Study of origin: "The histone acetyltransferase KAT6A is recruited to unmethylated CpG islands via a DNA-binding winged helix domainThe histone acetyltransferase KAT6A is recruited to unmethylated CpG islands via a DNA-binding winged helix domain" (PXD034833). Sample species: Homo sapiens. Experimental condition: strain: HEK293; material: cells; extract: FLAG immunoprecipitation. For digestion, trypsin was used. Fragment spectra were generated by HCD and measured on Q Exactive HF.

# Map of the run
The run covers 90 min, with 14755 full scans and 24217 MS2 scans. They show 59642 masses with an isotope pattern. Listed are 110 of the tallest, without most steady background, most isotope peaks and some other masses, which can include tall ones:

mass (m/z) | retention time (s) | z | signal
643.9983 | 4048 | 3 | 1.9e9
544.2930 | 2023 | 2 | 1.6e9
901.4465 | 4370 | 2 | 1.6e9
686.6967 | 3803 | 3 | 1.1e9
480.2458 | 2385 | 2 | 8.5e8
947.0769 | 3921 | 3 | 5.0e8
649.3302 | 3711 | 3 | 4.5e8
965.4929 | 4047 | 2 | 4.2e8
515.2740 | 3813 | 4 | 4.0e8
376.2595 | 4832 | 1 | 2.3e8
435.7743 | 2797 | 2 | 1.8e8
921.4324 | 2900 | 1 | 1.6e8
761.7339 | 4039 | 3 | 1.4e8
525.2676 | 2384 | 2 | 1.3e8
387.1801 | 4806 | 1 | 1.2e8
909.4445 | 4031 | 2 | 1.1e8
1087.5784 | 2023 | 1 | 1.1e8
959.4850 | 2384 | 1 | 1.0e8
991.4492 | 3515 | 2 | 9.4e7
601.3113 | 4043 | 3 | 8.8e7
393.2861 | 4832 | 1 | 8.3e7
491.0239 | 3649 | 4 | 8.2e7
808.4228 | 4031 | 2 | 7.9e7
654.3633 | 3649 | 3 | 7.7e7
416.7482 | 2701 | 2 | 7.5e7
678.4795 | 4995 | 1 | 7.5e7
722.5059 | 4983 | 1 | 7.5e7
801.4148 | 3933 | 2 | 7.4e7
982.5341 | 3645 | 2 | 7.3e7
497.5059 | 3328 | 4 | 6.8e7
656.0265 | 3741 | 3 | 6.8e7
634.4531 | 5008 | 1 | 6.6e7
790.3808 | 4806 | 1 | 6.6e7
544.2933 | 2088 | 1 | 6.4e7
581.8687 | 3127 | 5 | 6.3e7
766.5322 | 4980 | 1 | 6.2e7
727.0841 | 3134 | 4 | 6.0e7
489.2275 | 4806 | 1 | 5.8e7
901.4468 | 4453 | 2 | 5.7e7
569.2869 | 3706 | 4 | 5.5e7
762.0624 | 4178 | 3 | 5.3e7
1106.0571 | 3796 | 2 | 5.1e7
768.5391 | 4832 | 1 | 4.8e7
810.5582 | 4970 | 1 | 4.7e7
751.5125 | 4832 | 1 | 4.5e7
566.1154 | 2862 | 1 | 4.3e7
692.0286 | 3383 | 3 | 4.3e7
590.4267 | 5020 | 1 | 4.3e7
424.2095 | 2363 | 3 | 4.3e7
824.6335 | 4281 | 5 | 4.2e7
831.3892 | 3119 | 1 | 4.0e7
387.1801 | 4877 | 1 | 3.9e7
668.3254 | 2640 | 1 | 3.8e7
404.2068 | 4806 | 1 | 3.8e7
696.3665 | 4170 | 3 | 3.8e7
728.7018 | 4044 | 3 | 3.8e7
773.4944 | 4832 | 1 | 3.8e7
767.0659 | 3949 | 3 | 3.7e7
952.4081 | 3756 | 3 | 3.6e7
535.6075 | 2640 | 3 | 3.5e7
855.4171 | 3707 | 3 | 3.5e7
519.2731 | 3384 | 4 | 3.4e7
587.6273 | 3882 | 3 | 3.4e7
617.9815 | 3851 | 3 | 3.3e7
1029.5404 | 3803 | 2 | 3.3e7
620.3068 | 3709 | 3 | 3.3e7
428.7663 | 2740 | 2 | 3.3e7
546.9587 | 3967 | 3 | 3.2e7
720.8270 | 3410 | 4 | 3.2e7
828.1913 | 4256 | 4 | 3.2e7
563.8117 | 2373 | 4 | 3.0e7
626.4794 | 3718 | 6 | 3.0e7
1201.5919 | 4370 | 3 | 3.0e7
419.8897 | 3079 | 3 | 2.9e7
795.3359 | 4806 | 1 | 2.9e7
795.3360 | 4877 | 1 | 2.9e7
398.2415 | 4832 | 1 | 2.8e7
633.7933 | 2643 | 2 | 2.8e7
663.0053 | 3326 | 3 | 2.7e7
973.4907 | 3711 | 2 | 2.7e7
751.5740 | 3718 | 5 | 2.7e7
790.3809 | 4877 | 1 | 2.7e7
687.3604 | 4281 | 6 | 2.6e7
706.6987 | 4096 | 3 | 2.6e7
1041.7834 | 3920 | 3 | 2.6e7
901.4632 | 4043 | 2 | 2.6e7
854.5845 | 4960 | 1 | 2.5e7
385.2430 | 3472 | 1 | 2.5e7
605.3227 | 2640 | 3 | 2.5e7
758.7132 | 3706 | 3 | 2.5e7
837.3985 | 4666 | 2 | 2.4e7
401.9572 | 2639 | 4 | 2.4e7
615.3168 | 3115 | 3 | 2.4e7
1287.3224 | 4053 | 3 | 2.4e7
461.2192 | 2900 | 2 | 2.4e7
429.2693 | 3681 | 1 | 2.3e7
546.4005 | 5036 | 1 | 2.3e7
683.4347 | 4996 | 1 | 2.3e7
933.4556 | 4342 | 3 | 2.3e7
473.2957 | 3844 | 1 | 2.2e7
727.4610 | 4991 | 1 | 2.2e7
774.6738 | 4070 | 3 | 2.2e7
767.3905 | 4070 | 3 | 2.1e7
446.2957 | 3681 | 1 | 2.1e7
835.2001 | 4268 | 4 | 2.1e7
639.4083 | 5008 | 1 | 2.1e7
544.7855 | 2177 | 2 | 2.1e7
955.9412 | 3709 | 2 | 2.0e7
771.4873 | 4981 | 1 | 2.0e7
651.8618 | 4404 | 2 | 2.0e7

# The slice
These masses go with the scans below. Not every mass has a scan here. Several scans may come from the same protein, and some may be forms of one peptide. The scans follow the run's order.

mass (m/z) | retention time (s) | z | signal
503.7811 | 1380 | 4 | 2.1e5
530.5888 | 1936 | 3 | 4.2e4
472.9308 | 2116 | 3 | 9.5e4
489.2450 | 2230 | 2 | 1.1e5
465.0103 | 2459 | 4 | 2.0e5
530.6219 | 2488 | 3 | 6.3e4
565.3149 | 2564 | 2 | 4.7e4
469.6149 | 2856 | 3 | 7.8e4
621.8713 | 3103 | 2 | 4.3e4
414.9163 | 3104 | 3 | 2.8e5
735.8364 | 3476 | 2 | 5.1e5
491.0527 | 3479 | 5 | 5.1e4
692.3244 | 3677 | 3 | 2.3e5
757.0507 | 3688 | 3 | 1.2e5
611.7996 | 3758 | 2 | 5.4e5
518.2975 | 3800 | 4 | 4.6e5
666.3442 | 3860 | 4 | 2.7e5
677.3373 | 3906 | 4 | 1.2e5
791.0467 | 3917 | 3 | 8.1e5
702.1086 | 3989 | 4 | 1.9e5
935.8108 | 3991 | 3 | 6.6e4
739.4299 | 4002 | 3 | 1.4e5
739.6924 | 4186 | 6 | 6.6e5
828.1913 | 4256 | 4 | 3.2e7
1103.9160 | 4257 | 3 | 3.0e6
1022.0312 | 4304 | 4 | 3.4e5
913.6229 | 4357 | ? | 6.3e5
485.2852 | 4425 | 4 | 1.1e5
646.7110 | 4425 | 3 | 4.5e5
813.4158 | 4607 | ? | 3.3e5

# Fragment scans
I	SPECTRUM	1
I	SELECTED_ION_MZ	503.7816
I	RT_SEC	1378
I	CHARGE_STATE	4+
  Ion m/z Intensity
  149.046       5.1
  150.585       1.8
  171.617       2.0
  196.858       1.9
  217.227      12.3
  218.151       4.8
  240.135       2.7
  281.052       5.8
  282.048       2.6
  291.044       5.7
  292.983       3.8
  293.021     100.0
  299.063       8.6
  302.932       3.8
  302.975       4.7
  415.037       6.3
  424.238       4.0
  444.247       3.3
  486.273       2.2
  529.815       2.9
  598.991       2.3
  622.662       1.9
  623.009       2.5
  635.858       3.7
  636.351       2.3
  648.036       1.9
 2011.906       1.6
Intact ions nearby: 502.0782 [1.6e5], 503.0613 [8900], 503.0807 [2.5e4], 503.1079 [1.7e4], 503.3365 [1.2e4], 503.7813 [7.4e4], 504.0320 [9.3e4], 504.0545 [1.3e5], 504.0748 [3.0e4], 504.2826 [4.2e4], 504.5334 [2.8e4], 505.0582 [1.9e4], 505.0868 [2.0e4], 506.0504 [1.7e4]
Peptide call: LLVC[+57.0215]QVC[+57.0215]IKLADINGPAK
Probability correct: 60%
Ion assignments: 218.151 y2; 486.273 b4

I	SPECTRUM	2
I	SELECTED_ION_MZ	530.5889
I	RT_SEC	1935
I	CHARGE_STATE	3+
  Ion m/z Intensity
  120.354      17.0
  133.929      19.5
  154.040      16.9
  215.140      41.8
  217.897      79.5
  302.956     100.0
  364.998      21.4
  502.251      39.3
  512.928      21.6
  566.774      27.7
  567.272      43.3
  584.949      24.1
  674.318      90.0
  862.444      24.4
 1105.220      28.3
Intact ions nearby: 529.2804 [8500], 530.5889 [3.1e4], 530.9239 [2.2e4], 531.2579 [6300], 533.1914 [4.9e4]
Peptide call: EISQEAREGTQGER
Probability correct: 60%
Ion assignments: 502.251 y9++; 566.774 y10++; 674.318 y12++; 215.140 a2

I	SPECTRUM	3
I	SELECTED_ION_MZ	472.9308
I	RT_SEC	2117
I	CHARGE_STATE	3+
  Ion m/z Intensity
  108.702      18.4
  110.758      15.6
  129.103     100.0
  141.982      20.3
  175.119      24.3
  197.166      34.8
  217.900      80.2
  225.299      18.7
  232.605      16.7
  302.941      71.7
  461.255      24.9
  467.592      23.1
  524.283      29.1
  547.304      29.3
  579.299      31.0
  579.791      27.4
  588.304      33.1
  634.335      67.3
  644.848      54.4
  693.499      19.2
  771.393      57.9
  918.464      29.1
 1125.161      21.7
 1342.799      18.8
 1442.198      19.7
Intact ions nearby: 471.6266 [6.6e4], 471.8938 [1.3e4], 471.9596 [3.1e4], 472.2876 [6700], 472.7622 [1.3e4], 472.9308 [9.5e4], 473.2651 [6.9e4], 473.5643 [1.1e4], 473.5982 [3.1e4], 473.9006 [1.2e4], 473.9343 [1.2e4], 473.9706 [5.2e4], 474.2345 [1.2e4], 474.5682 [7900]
Peptide call: KIEKFHSQLMR
Probability correct: 99%
Ion assignments: 175.119 y1; 547.304 y4; 634.335 y5; 771.393 y6; 918.464 y7; 588.304 y9++; 644.848 y10++; 579.299 y9-H2O++; 579.791 y9-NH3++

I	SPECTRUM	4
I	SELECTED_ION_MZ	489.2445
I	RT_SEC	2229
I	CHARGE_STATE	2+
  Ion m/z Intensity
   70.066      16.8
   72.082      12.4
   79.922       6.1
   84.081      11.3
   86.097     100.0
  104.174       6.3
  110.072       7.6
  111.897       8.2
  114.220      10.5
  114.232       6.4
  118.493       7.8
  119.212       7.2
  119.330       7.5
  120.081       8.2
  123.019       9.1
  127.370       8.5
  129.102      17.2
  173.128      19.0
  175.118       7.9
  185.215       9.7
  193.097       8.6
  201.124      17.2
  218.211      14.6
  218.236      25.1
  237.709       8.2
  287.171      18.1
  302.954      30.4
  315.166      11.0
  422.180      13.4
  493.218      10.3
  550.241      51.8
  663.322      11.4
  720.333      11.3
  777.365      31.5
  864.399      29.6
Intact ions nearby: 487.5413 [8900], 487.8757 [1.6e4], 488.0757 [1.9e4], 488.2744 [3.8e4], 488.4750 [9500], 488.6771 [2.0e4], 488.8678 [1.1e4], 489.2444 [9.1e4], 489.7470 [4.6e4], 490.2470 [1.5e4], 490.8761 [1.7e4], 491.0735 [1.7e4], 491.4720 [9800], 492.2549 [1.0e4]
Peptide call: LSGGLGAGSCR
Probability correct: 99%
Ion assignments: 175.118 y1; 422.180 y4; 493.218 y5; 550.241 y6; 663.322 y7; 777.365 y9; 864.399 y10; 201.124 b2; 315.166 b4; 173.128 a2; 287.171 a4; 86.097 imm. L/I

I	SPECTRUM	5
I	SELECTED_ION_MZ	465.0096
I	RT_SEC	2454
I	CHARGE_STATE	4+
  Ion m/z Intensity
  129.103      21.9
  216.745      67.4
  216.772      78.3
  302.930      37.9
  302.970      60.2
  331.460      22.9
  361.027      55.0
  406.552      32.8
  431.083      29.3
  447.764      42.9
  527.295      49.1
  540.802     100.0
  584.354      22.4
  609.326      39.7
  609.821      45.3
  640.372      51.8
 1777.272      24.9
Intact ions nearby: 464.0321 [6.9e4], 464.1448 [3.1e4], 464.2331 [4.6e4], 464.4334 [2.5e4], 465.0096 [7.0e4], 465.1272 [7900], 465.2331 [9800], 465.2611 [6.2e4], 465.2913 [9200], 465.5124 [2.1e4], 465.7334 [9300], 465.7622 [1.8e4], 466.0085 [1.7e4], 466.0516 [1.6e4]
Peptide call: RLEQLHGELRELHAR
Probability correct: 90%
Ion assignments: 447.764 y7++; 540.802 y9++; 609.326 y10++; 406.552 y10+++; 527.295 b4; 640.372 b5

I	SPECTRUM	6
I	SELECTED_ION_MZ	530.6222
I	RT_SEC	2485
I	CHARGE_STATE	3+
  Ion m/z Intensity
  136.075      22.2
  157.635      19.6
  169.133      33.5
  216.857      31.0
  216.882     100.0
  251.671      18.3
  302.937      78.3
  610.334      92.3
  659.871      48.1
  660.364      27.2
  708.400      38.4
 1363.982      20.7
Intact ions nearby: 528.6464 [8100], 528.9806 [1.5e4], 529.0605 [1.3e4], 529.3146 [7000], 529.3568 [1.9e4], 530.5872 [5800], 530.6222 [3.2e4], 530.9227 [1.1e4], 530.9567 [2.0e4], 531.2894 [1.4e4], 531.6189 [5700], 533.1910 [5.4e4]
Peptide call: SSPVGGGPRGPAGPALGR
Probability correct: 60%
Ion assignments: 610.334 y14++; 659.871 y15++; 708.400 y16++

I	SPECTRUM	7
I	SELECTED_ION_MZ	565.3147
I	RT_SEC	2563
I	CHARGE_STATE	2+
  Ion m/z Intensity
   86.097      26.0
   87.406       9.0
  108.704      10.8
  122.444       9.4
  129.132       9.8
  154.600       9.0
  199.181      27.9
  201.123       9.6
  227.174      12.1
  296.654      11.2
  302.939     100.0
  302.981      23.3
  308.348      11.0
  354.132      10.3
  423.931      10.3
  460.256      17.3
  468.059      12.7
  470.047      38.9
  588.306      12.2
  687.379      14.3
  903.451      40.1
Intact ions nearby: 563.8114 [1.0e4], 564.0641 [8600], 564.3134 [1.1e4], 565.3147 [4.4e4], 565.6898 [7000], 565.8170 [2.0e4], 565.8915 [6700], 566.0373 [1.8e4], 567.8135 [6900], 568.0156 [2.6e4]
Peptide call: LLSEVQPTSR
Probability correct: 90%
Ion assignments: 460.256 y4; 588.306 y5; 687.379 y6; 903.451 y8; 227.174 b2; 199.181 a2; 86.097 imm. L/I

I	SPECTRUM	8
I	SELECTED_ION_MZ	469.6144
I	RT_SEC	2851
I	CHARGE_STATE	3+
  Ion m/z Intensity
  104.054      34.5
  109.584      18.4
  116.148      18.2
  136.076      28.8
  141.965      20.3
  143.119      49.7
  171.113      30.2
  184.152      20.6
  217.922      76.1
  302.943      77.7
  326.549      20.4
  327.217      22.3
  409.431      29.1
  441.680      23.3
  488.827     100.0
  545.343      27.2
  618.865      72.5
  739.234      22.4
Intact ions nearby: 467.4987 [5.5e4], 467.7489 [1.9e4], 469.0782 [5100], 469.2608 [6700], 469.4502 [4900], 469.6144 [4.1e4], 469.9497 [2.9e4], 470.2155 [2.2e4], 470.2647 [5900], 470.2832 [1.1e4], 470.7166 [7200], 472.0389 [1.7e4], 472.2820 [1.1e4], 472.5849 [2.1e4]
Peptide call: GLMEPLLPPKRR
Probability correct: 90%
Ion assignments: 327.217 y5++; 488.827 y8++; 618.865 y10++; 171.113 b2; 143.119 a2; 104.054 imm. M

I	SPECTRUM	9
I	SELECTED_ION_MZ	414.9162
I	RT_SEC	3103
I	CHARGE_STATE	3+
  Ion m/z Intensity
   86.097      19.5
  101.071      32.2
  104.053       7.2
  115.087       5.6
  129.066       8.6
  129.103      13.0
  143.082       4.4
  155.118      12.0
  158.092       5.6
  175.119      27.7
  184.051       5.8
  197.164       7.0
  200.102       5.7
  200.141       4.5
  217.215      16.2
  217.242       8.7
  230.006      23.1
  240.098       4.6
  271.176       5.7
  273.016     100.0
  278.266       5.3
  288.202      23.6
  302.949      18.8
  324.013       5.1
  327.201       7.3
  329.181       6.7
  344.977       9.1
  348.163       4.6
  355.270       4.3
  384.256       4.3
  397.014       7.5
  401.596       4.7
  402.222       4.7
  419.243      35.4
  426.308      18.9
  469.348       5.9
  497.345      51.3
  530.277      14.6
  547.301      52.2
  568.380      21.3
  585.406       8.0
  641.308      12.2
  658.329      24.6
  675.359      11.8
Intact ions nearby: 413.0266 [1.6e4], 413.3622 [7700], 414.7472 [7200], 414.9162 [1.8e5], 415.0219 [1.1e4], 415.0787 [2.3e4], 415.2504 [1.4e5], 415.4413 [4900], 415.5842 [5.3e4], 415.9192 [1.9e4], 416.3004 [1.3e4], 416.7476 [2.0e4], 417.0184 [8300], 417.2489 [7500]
Peptide call: KLLAAAQQMLR
Probability correct: 99%
Ion assignments: 175.119 y1; 288.202 y2; 419.243 y3; 547.301 y4; 675.359 y5; 355.270 b3; 426.308 b4; 497.345 b5; 568.380 b6; 158.092 y1-NH3; 271.176 y2-NH3; 530.277 y4-NH3; 658.329 y5-NH3; 469.348 a5; 115.087 int. AA-CO; 143.082 int. AA; 200.102 int. AQ; 327.201 int. LAAA; 86.097 imm. L/I; 101.071 imm. Q; 104.053 imm. M

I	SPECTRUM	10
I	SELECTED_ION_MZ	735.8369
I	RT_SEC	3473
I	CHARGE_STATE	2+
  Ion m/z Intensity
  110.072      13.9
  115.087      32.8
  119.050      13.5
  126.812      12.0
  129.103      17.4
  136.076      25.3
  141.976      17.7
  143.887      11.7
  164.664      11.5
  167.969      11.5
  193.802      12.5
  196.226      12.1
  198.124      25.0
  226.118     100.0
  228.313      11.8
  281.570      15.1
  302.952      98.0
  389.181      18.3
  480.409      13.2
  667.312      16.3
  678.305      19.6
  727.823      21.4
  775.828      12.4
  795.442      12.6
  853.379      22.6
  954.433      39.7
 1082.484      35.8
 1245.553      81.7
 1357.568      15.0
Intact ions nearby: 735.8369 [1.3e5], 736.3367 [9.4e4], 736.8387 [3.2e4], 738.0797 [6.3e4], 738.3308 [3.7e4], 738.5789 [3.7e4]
Peptide call: PQYQTWEEFSR
Probability correct: 99%
Ion assignments: 667.312 y5; 853.379 y6; 954.433 y7; 1082.484 y8; 1245.553 y9; 226.118 b2; 389.181 b3; 678.305 y10-H2O++; 198.124 a2; 136.076 imm. Y

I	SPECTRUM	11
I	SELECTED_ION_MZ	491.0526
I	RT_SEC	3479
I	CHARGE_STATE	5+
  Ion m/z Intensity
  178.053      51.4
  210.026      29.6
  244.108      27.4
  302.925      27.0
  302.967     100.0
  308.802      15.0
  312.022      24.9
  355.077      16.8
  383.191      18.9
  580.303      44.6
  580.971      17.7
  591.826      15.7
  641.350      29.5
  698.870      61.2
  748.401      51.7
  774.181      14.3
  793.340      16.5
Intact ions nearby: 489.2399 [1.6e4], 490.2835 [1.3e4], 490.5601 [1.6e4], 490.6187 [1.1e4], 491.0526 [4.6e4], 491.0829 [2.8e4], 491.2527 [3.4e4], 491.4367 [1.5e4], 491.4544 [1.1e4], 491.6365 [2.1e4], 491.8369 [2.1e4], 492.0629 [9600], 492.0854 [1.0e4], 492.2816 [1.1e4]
Peptide call: TSPVADAAGWVDVDKETLQHRR
Probability correct: 60%
Ion assignments: 591.826 y9++; 641.350 y10++; 698.870 y11++; 748.401 y12++; 580.303 y14+++; 383.191 int. PVAD

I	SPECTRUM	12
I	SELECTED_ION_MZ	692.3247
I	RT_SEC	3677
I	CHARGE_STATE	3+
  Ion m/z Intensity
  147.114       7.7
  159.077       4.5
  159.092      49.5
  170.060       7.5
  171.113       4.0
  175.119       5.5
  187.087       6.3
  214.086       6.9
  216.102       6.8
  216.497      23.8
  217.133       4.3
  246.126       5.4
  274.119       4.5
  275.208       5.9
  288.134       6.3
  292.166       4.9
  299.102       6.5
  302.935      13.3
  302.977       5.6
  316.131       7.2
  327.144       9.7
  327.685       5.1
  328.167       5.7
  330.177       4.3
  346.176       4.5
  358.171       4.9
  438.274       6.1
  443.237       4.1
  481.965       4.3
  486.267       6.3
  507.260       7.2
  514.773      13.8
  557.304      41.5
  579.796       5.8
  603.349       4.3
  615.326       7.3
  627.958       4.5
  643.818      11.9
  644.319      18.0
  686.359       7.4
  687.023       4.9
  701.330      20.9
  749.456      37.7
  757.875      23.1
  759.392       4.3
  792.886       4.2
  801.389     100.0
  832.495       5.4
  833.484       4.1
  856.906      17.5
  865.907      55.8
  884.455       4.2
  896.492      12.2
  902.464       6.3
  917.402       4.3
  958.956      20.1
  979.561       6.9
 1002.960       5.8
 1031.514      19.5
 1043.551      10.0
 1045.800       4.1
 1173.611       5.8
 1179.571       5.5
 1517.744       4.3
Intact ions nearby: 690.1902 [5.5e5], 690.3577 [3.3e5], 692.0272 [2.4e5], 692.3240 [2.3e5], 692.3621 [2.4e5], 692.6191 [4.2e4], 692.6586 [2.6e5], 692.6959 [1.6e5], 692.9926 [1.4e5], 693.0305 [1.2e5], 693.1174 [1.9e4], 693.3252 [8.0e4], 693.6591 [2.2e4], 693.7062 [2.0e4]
Peptide call: ASWESLDEEWRAPQAGSR
Probability correct: 99%
Ion assignments: 175.119 y1; 615.326 y6; 686.359 y7; 514.773 y9++; 643.818 y11++; 701.330 y12++; 757.875 y13++; 801.389 y14++; 865.907 y15++; 958.956 y16++; 159.077 b2; 792.886 y14-NH3++; 856.906 y15-H2O++; 327.144 b3-H2O; 246.126 int. SW-CO; 274.119 int. SW; 288.134 int. WE-CO; 316.131 int. WE; 159.092 imm. W; 644.319 y11++ 13C

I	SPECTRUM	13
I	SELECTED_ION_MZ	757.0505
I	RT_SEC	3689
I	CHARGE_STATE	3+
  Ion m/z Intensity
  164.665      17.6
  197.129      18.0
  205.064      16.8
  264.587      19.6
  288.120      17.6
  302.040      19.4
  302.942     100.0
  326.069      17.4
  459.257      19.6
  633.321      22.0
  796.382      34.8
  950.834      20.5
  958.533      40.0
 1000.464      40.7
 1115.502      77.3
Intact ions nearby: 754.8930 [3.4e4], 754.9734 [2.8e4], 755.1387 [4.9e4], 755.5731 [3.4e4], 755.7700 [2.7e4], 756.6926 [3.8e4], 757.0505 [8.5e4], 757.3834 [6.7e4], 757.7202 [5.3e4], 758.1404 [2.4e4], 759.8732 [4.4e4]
Peptide call: ASEVLKSSGVPVDGFYTEEVR
Probability correct: 90%
Ion assignments: 633.321 y5; 796.382 y6; 1000.464 y8; 1115.502 y9; 288.120 b3; 958.533 b10; 197.129 int. VP

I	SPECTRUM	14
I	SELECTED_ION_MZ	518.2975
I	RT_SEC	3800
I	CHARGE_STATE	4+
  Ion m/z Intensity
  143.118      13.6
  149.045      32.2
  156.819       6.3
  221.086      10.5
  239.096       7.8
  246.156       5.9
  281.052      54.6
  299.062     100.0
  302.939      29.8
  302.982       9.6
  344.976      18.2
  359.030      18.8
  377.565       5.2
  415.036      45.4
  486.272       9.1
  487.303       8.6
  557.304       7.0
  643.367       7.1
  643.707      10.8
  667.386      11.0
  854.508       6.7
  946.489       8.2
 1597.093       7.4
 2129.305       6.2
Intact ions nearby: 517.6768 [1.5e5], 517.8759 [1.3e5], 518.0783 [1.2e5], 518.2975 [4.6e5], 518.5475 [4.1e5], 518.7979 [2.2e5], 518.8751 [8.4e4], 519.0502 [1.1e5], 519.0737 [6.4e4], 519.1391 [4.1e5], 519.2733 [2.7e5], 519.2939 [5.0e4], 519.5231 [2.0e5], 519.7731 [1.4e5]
Peptide call: AATRLQELLKTTQEQLAR
Probability correct: 60%
Ion assignments: 246.156 y2; 487.303 y4; 946.489 y8; 643.367 y16+++; 643.707 y16+++ 13C

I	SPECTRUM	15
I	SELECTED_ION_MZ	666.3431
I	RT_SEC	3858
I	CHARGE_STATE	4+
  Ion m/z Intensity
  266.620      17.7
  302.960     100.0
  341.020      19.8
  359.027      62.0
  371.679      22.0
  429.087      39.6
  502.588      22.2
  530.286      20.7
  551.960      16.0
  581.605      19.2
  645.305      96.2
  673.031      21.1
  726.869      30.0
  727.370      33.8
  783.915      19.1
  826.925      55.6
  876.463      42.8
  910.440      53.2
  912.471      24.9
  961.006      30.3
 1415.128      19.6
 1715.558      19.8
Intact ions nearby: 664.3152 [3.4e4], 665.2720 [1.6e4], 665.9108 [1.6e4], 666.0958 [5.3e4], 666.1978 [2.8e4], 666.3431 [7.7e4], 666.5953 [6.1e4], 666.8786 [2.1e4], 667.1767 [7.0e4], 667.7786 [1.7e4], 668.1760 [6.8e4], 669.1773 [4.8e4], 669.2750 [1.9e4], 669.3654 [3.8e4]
Peptide call: VRMEEPPAVSLLQDWSRHPQGTK picked at isotope +1
Probability correct: 80%
Alternative assignments: VRMEEPPAVSLLQ[+0.9840]DWSRHPQGTK [5%]
A deamidated peptide is hard to tell from a heavier isotope of the unmodified one.
Ion assignments under the best match: 530.286 y5; 726.869 y12++; 826.925 y14++; 876.463 y15++; 673.031 y18+++; 645.305 b5; 371.679 b6++; 910.440 b8; 727.370 y12++ 13C

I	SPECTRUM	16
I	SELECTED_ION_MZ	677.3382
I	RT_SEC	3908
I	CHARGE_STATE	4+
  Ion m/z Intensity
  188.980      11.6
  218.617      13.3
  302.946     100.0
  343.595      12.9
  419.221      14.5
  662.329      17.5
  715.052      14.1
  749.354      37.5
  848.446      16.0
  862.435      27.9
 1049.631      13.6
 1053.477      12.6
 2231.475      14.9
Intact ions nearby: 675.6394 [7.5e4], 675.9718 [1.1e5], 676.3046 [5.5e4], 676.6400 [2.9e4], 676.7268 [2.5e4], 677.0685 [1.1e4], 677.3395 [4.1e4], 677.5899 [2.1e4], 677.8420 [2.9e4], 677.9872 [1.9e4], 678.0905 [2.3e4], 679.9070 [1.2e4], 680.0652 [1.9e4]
Peptide call: VATVSLPRSC[+57.0215]AAAGTEC[+57.0215]LISGWGNTK
Probability correct: 60%
Ion assignments: 419.221 y4; 662.329 y6; 749.354 y7; 862.435 y8

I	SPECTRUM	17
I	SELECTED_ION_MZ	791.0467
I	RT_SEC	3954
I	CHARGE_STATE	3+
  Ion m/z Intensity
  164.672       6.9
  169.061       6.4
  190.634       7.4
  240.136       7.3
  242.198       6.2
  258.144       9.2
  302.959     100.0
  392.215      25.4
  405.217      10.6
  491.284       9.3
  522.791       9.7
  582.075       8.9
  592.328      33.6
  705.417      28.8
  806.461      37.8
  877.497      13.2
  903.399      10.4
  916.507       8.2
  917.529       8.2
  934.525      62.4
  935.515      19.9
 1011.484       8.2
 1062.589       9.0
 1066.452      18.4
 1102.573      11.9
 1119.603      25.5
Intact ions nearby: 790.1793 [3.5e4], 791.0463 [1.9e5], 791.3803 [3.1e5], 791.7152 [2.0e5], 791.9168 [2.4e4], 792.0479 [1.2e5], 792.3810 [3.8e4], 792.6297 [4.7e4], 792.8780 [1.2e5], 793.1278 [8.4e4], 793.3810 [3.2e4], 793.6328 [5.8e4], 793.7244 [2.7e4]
Peptide call: QDVLC[+57.0215]LC[+57.0215]FSPSEETLVASTSK
Probability correct: 60%
Ion assignments: 592.328 y6; 705.417 y7; 806.461 y8; 935.515 y9; 240.136 int. VAS-H2O; 258.144 int. VAS

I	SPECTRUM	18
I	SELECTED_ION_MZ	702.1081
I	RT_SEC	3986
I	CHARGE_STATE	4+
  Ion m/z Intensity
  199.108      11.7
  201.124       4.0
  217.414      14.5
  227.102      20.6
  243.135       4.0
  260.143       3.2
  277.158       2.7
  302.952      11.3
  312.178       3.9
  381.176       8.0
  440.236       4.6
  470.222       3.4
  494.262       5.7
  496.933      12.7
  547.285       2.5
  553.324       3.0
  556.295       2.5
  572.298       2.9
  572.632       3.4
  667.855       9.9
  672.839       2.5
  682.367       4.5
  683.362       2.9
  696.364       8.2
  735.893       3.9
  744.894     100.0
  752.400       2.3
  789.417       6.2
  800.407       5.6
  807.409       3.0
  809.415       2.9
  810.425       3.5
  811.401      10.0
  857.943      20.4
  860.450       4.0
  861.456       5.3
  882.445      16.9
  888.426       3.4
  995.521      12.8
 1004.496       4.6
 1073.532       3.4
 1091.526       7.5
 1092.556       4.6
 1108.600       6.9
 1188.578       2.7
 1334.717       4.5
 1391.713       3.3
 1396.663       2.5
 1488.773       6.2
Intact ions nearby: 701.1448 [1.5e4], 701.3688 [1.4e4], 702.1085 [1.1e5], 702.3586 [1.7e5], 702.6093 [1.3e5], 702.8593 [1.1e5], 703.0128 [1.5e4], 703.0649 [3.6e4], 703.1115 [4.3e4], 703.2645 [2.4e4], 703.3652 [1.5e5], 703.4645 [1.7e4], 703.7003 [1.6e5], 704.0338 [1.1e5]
Peptide call: MKISSLEASGSPEPGPELLAEELQHR
Probability correct: 99%
Ion assignments: 312.178 y2; 440.236 y3; 553.324 y4; 682.367 y5; 811.401 y6; 882.445 y7; 995.521 y8; 1108.600 y9; 1334.717 y11; 667.855 y11++; 1391.713 y12; 696.364 y12++; 1488.773 y13; 744.894 y13++; 496.933 y13+++; 809.415 y14++; 857.943 y15++; 572.298 y15+++; 1073.532 y20++; 260.143 b2; 547.285 b5; 789.417 b7; 860.450 b8; 1004.496 b10; 1091.526 b11; 1188.578 b12; 735.893 y13-H2O++; 800.407 y14-H2O++; 1396.663 b14-H2O; 199.108 int. PE-CO; 201.124 int. IS; 227.102 int. PE; 243.135 int. LE; 381.176 int. PEPG; 494.262 int. PGPEL; 572.632 y15+++ 13C

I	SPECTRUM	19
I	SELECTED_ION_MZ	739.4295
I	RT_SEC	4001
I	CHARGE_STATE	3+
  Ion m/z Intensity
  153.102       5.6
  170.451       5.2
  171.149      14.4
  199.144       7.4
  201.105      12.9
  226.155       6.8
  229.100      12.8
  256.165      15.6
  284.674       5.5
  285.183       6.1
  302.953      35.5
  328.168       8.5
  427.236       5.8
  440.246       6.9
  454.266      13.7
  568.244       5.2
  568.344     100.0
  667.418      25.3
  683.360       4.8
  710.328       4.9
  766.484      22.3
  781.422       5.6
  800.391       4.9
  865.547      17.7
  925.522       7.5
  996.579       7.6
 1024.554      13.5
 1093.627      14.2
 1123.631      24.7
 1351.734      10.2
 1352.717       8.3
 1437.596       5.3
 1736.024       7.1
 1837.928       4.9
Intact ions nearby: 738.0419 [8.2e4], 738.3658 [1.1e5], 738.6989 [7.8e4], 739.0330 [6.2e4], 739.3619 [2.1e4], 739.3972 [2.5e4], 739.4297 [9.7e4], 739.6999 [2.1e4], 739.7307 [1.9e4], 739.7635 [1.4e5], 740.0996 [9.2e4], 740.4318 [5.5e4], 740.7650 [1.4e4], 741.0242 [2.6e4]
Peptide call: AAILETAPKEVPMVVVPPVGAK
Probability correct: 90%
Ion assignments: 568.344 y6; 284.674 y6++; 667.418 y7; 766.484 y8; 865.547 y9; 996.579 y10; 1093.627 y11; 256.165 b3; 1024.554 b10; 1123.631 b11; 1351.734 b13; 454.266 y5-NH3; 171.149 int. VV-CO; 199.144 int. VV; 201.105 int. PM-CO; 226.155 int. PK; 229.100 int. PM; 328.168 int. VPM; 427.236 int. VPMV

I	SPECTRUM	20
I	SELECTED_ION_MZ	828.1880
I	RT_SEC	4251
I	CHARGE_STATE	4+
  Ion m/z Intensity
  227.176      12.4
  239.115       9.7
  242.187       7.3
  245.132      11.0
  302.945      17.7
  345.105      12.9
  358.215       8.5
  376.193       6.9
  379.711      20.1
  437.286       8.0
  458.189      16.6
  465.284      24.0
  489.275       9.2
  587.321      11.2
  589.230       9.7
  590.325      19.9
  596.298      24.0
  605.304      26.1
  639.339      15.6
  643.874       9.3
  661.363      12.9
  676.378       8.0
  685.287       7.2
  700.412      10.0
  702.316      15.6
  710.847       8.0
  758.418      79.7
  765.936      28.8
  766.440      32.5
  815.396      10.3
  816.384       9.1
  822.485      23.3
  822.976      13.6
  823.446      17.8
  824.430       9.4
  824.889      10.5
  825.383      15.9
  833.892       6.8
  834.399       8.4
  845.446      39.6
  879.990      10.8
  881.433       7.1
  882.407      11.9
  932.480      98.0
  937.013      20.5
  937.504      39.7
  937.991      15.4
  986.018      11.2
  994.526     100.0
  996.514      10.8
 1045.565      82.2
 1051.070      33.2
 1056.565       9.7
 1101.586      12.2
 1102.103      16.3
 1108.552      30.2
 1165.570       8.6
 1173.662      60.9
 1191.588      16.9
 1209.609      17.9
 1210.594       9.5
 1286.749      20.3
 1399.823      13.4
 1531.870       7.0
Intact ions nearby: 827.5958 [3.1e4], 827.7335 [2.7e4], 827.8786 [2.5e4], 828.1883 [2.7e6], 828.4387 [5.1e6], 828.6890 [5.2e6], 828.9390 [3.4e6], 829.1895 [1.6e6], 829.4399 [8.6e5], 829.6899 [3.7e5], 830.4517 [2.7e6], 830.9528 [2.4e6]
Peptide call: IITHPNFNGNTLDNDIMLIKLSSPATLNSR
Probability correct: 99%
Ion assignments: 376.193 y3; 489.275 y4; 590.325 y5; 661.363 y6; 758.418 y7; 379.711 y7++; 845.446 y8; 932.480 y9; 1045.565 y10; 1173.662 y11; 1286.749 y12; 643.874 y12++; 1399.823 y13; 700.412 y13++; 765.936 y14++; 822.485 y15++; 879.990 y16++; 937.013 y17++; 1051.070 y19++; 1101.586 y20++; 227.176 b2; 465.284 b4; 676.378 b6; 823.446 b7; 937.504 b8; 994.526 b9; 1108.552 b10; 1209.609 b11; 605.304 b11++; 833.892 b15++; 986.018 y18-NH3++; 1191.588 b11-H2O; 596.298 b11-H2O++; 710.847 b13-NH3++; 824.889 b15-H2O++; 825.383 b15-NH3++; 881.433 b16-H2O++; 437.286 a4; 239.115 int. TH; 242.187 int. IK; 245.132 int. IM; 345.105 int. DND; 358.215 int. IML; 458.189 int. LDND; 766.440 y14++ 13C; 834.399 b15++ 13C

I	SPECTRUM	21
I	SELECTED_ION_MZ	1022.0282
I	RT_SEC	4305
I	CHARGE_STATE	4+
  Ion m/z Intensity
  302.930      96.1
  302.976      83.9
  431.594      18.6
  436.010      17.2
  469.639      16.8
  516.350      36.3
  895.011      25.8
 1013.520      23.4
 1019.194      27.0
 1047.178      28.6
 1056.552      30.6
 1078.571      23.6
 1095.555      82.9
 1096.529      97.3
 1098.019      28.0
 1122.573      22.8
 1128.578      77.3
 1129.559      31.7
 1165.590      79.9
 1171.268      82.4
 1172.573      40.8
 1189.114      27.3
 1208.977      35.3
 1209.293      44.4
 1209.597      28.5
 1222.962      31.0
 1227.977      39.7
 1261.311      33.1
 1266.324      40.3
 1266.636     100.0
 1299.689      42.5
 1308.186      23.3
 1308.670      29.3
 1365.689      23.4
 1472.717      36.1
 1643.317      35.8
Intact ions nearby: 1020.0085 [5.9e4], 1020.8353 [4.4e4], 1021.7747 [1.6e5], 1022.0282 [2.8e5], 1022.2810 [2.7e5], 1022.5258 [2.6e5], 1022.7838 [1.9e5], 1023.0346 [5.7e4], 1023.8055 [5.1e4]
Peptide call: STVDGLQVTQLNVDHTTENEDELFRLSQ[+0.9840]LGLDAGKIK
Probability correct: 55%
Alternative assignments: STVDGLQVTQLNVDHTTENEDELFRLSQLGLDAGKIK picked at isotope +1 [15%]; STVDGLQVTQLNVDHTTEN[+0.9840]EDELFRLSQLGLDAGKIK [10%]
Ion assignments under the best match: 516.350 y5; 895.011 y16++; 1189.114 y21++; 1308.186 y23++; 1365.689 y24++; 1643.317 y29++; 1209.293 y32+++; 1266.636 y34+++; 1299.689 y35+++; 1095.555 b29+++

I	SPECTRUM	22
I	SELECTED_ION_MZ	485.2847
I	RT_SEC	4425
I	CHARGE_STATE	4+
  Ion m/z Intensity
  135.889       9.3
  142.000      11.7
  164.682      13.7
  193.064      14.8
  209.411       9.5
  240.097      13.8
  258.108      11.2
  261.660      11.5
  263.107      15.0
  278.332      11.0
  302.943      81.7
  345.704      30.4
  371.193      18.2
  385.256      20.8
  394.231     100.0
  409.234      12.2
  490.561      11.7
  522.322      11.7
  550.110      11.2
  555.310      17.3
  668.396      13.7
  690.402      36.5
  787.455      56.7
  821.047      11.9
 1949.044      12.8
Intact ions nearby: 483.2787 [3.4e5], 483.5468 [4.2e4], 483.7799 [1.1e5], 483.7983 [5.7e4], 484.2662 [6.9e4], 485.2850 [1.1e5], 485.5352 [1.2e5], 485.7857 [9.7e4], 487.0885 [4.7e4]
Peptide call: LALEQLLEQLPPAHPLR
Probability correct: 90%
Ion assignments: 385.256 y3; 261.660 y4++; 690.402 y6; 345.704 y6++; 787.455 y7; 394.231 y7++; 555.310 b5; 668.396 b6; 240.097 int. EQ-H2O; 258.108 int. EQ; 371.193 int. LEQ

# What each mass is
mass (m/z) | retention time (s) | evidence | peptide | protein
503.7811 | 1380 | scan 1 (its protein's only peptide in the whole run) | LLVC[+57.0215]QVC[+57.0215]IKLADINGPAK (uncertain) | PDE3B, if the peptide is right (rests on one peptide)
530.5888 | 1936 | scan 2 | EISQEAREGTQGER (uncertain) | TRIM21, if the peptide is right
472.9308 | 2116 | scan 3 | KIEKFHSQLMR | SRP9
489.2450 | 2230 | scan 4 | LSGGLGAGSCR | KRT17 (or a close relative), a contaminant
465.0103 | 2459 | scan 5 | RLEQLHGELRELHAR | PKN3
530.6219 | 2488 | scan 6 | SSPVGGGPRGPAGPALGR (uncertain) | CDC42EP1, if the peptide is right
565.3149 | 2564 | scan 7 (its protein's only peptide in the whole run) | LLSEVQPTSR | NYNRIN (rests on one peptide)
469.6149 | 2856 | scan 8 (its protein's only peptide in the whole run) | GLMEPLLPPKRR | QPCTL (rests on one peptide)
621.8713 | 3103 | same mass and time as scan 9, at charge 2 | KLLAAAQQMLR | PKN3
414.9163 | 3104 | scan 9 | KLLAAAQQMLR | PKN3
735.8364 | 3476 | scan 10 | PQYQTWEEFSR | SRP9
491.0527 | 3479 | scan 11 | TSPVADAAGWVDVDKETLQHRR (uncertain) | SQOR, if the peptide is right
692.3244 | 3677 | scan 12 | ASWESLDEEWRAPQAGSR | CDC42EP1
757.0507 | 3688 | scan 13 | ASEVLKSSGVPVDGFYTEEVR | NTPCR
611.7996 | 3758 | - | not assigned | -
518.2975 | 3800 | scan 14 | AATRLQELLKTTQEQLAR (uncertain) | RRBP1, if the peptide is right
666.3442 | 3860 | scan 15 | VRMEEPPAVSLLQDWSRHPQGTK picked at isotope +1 (uncertain) | SPINDOC
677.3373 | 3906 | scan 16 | VATVSLPRSC[+57.0215]AAAGTEC[+57.0215]LISGWGNTK (uncertain) | Trypsin (P00761) of Sus scrofa, a contaminant, if the peptide is right
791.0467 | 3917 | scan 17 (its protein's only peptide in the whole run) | QDVLC[+57.0215]LC[+57.0215]FSPSEETLVASTSK (uncertain) | CFAP57, if the peptide is right (rests on one peptide)
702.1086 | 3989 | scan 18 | MKISSLEASGSPEPGPELLAEELQHR | PKN3
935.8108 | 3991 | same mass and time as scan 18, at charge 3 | MKISSLEASGSPEPGPELLAEELQHR | PKN3
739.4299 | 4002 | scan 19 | AAILETAPKEVPMVVVPPVGAK | RRBP1
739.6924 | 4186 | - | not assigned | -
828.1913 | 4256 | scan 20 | IITHPNFNGNTLDNDIMLIKLSSPATLNSR | Trypsin (P00761) of Sus scrofa, a contaminant
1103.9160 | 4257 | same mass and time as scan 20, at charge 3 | IITHPNFNGNTLDNDIMLIKLSSPATLNSR | Trypsin (P00761) of Sus scrofa, a contaminant
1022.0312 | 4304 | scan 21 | STVDGLQVTQLNVDHTTENEDELFRLSQ[+0.9840]LGLDAGKIK (uncertain) | TAB1, if the peptide is right
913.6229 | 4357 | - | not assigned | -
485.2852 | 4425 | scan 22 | LALEQLLEQLPPAHPLR | PKN3
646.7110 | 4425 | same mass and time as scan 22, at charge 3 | LALEQLLEQLPPAHPLR | PKN3
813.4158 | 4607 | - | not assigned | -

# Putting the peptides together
- Scans 3 and 10: 2 peptides of Signal recognition particle 9 kDa protein (SRP9, P49458). These scans cover residues 2-12 and 61-71 of its 86 residues.
- Scans 5, 9, 18 and 22: 4 peptides of Serine/threonine-protein kinase N3 (PKN3, Q6P5Z2). These scans cover residues 63-77, 140-150, 161-186 and 234-250 of its 889 residues.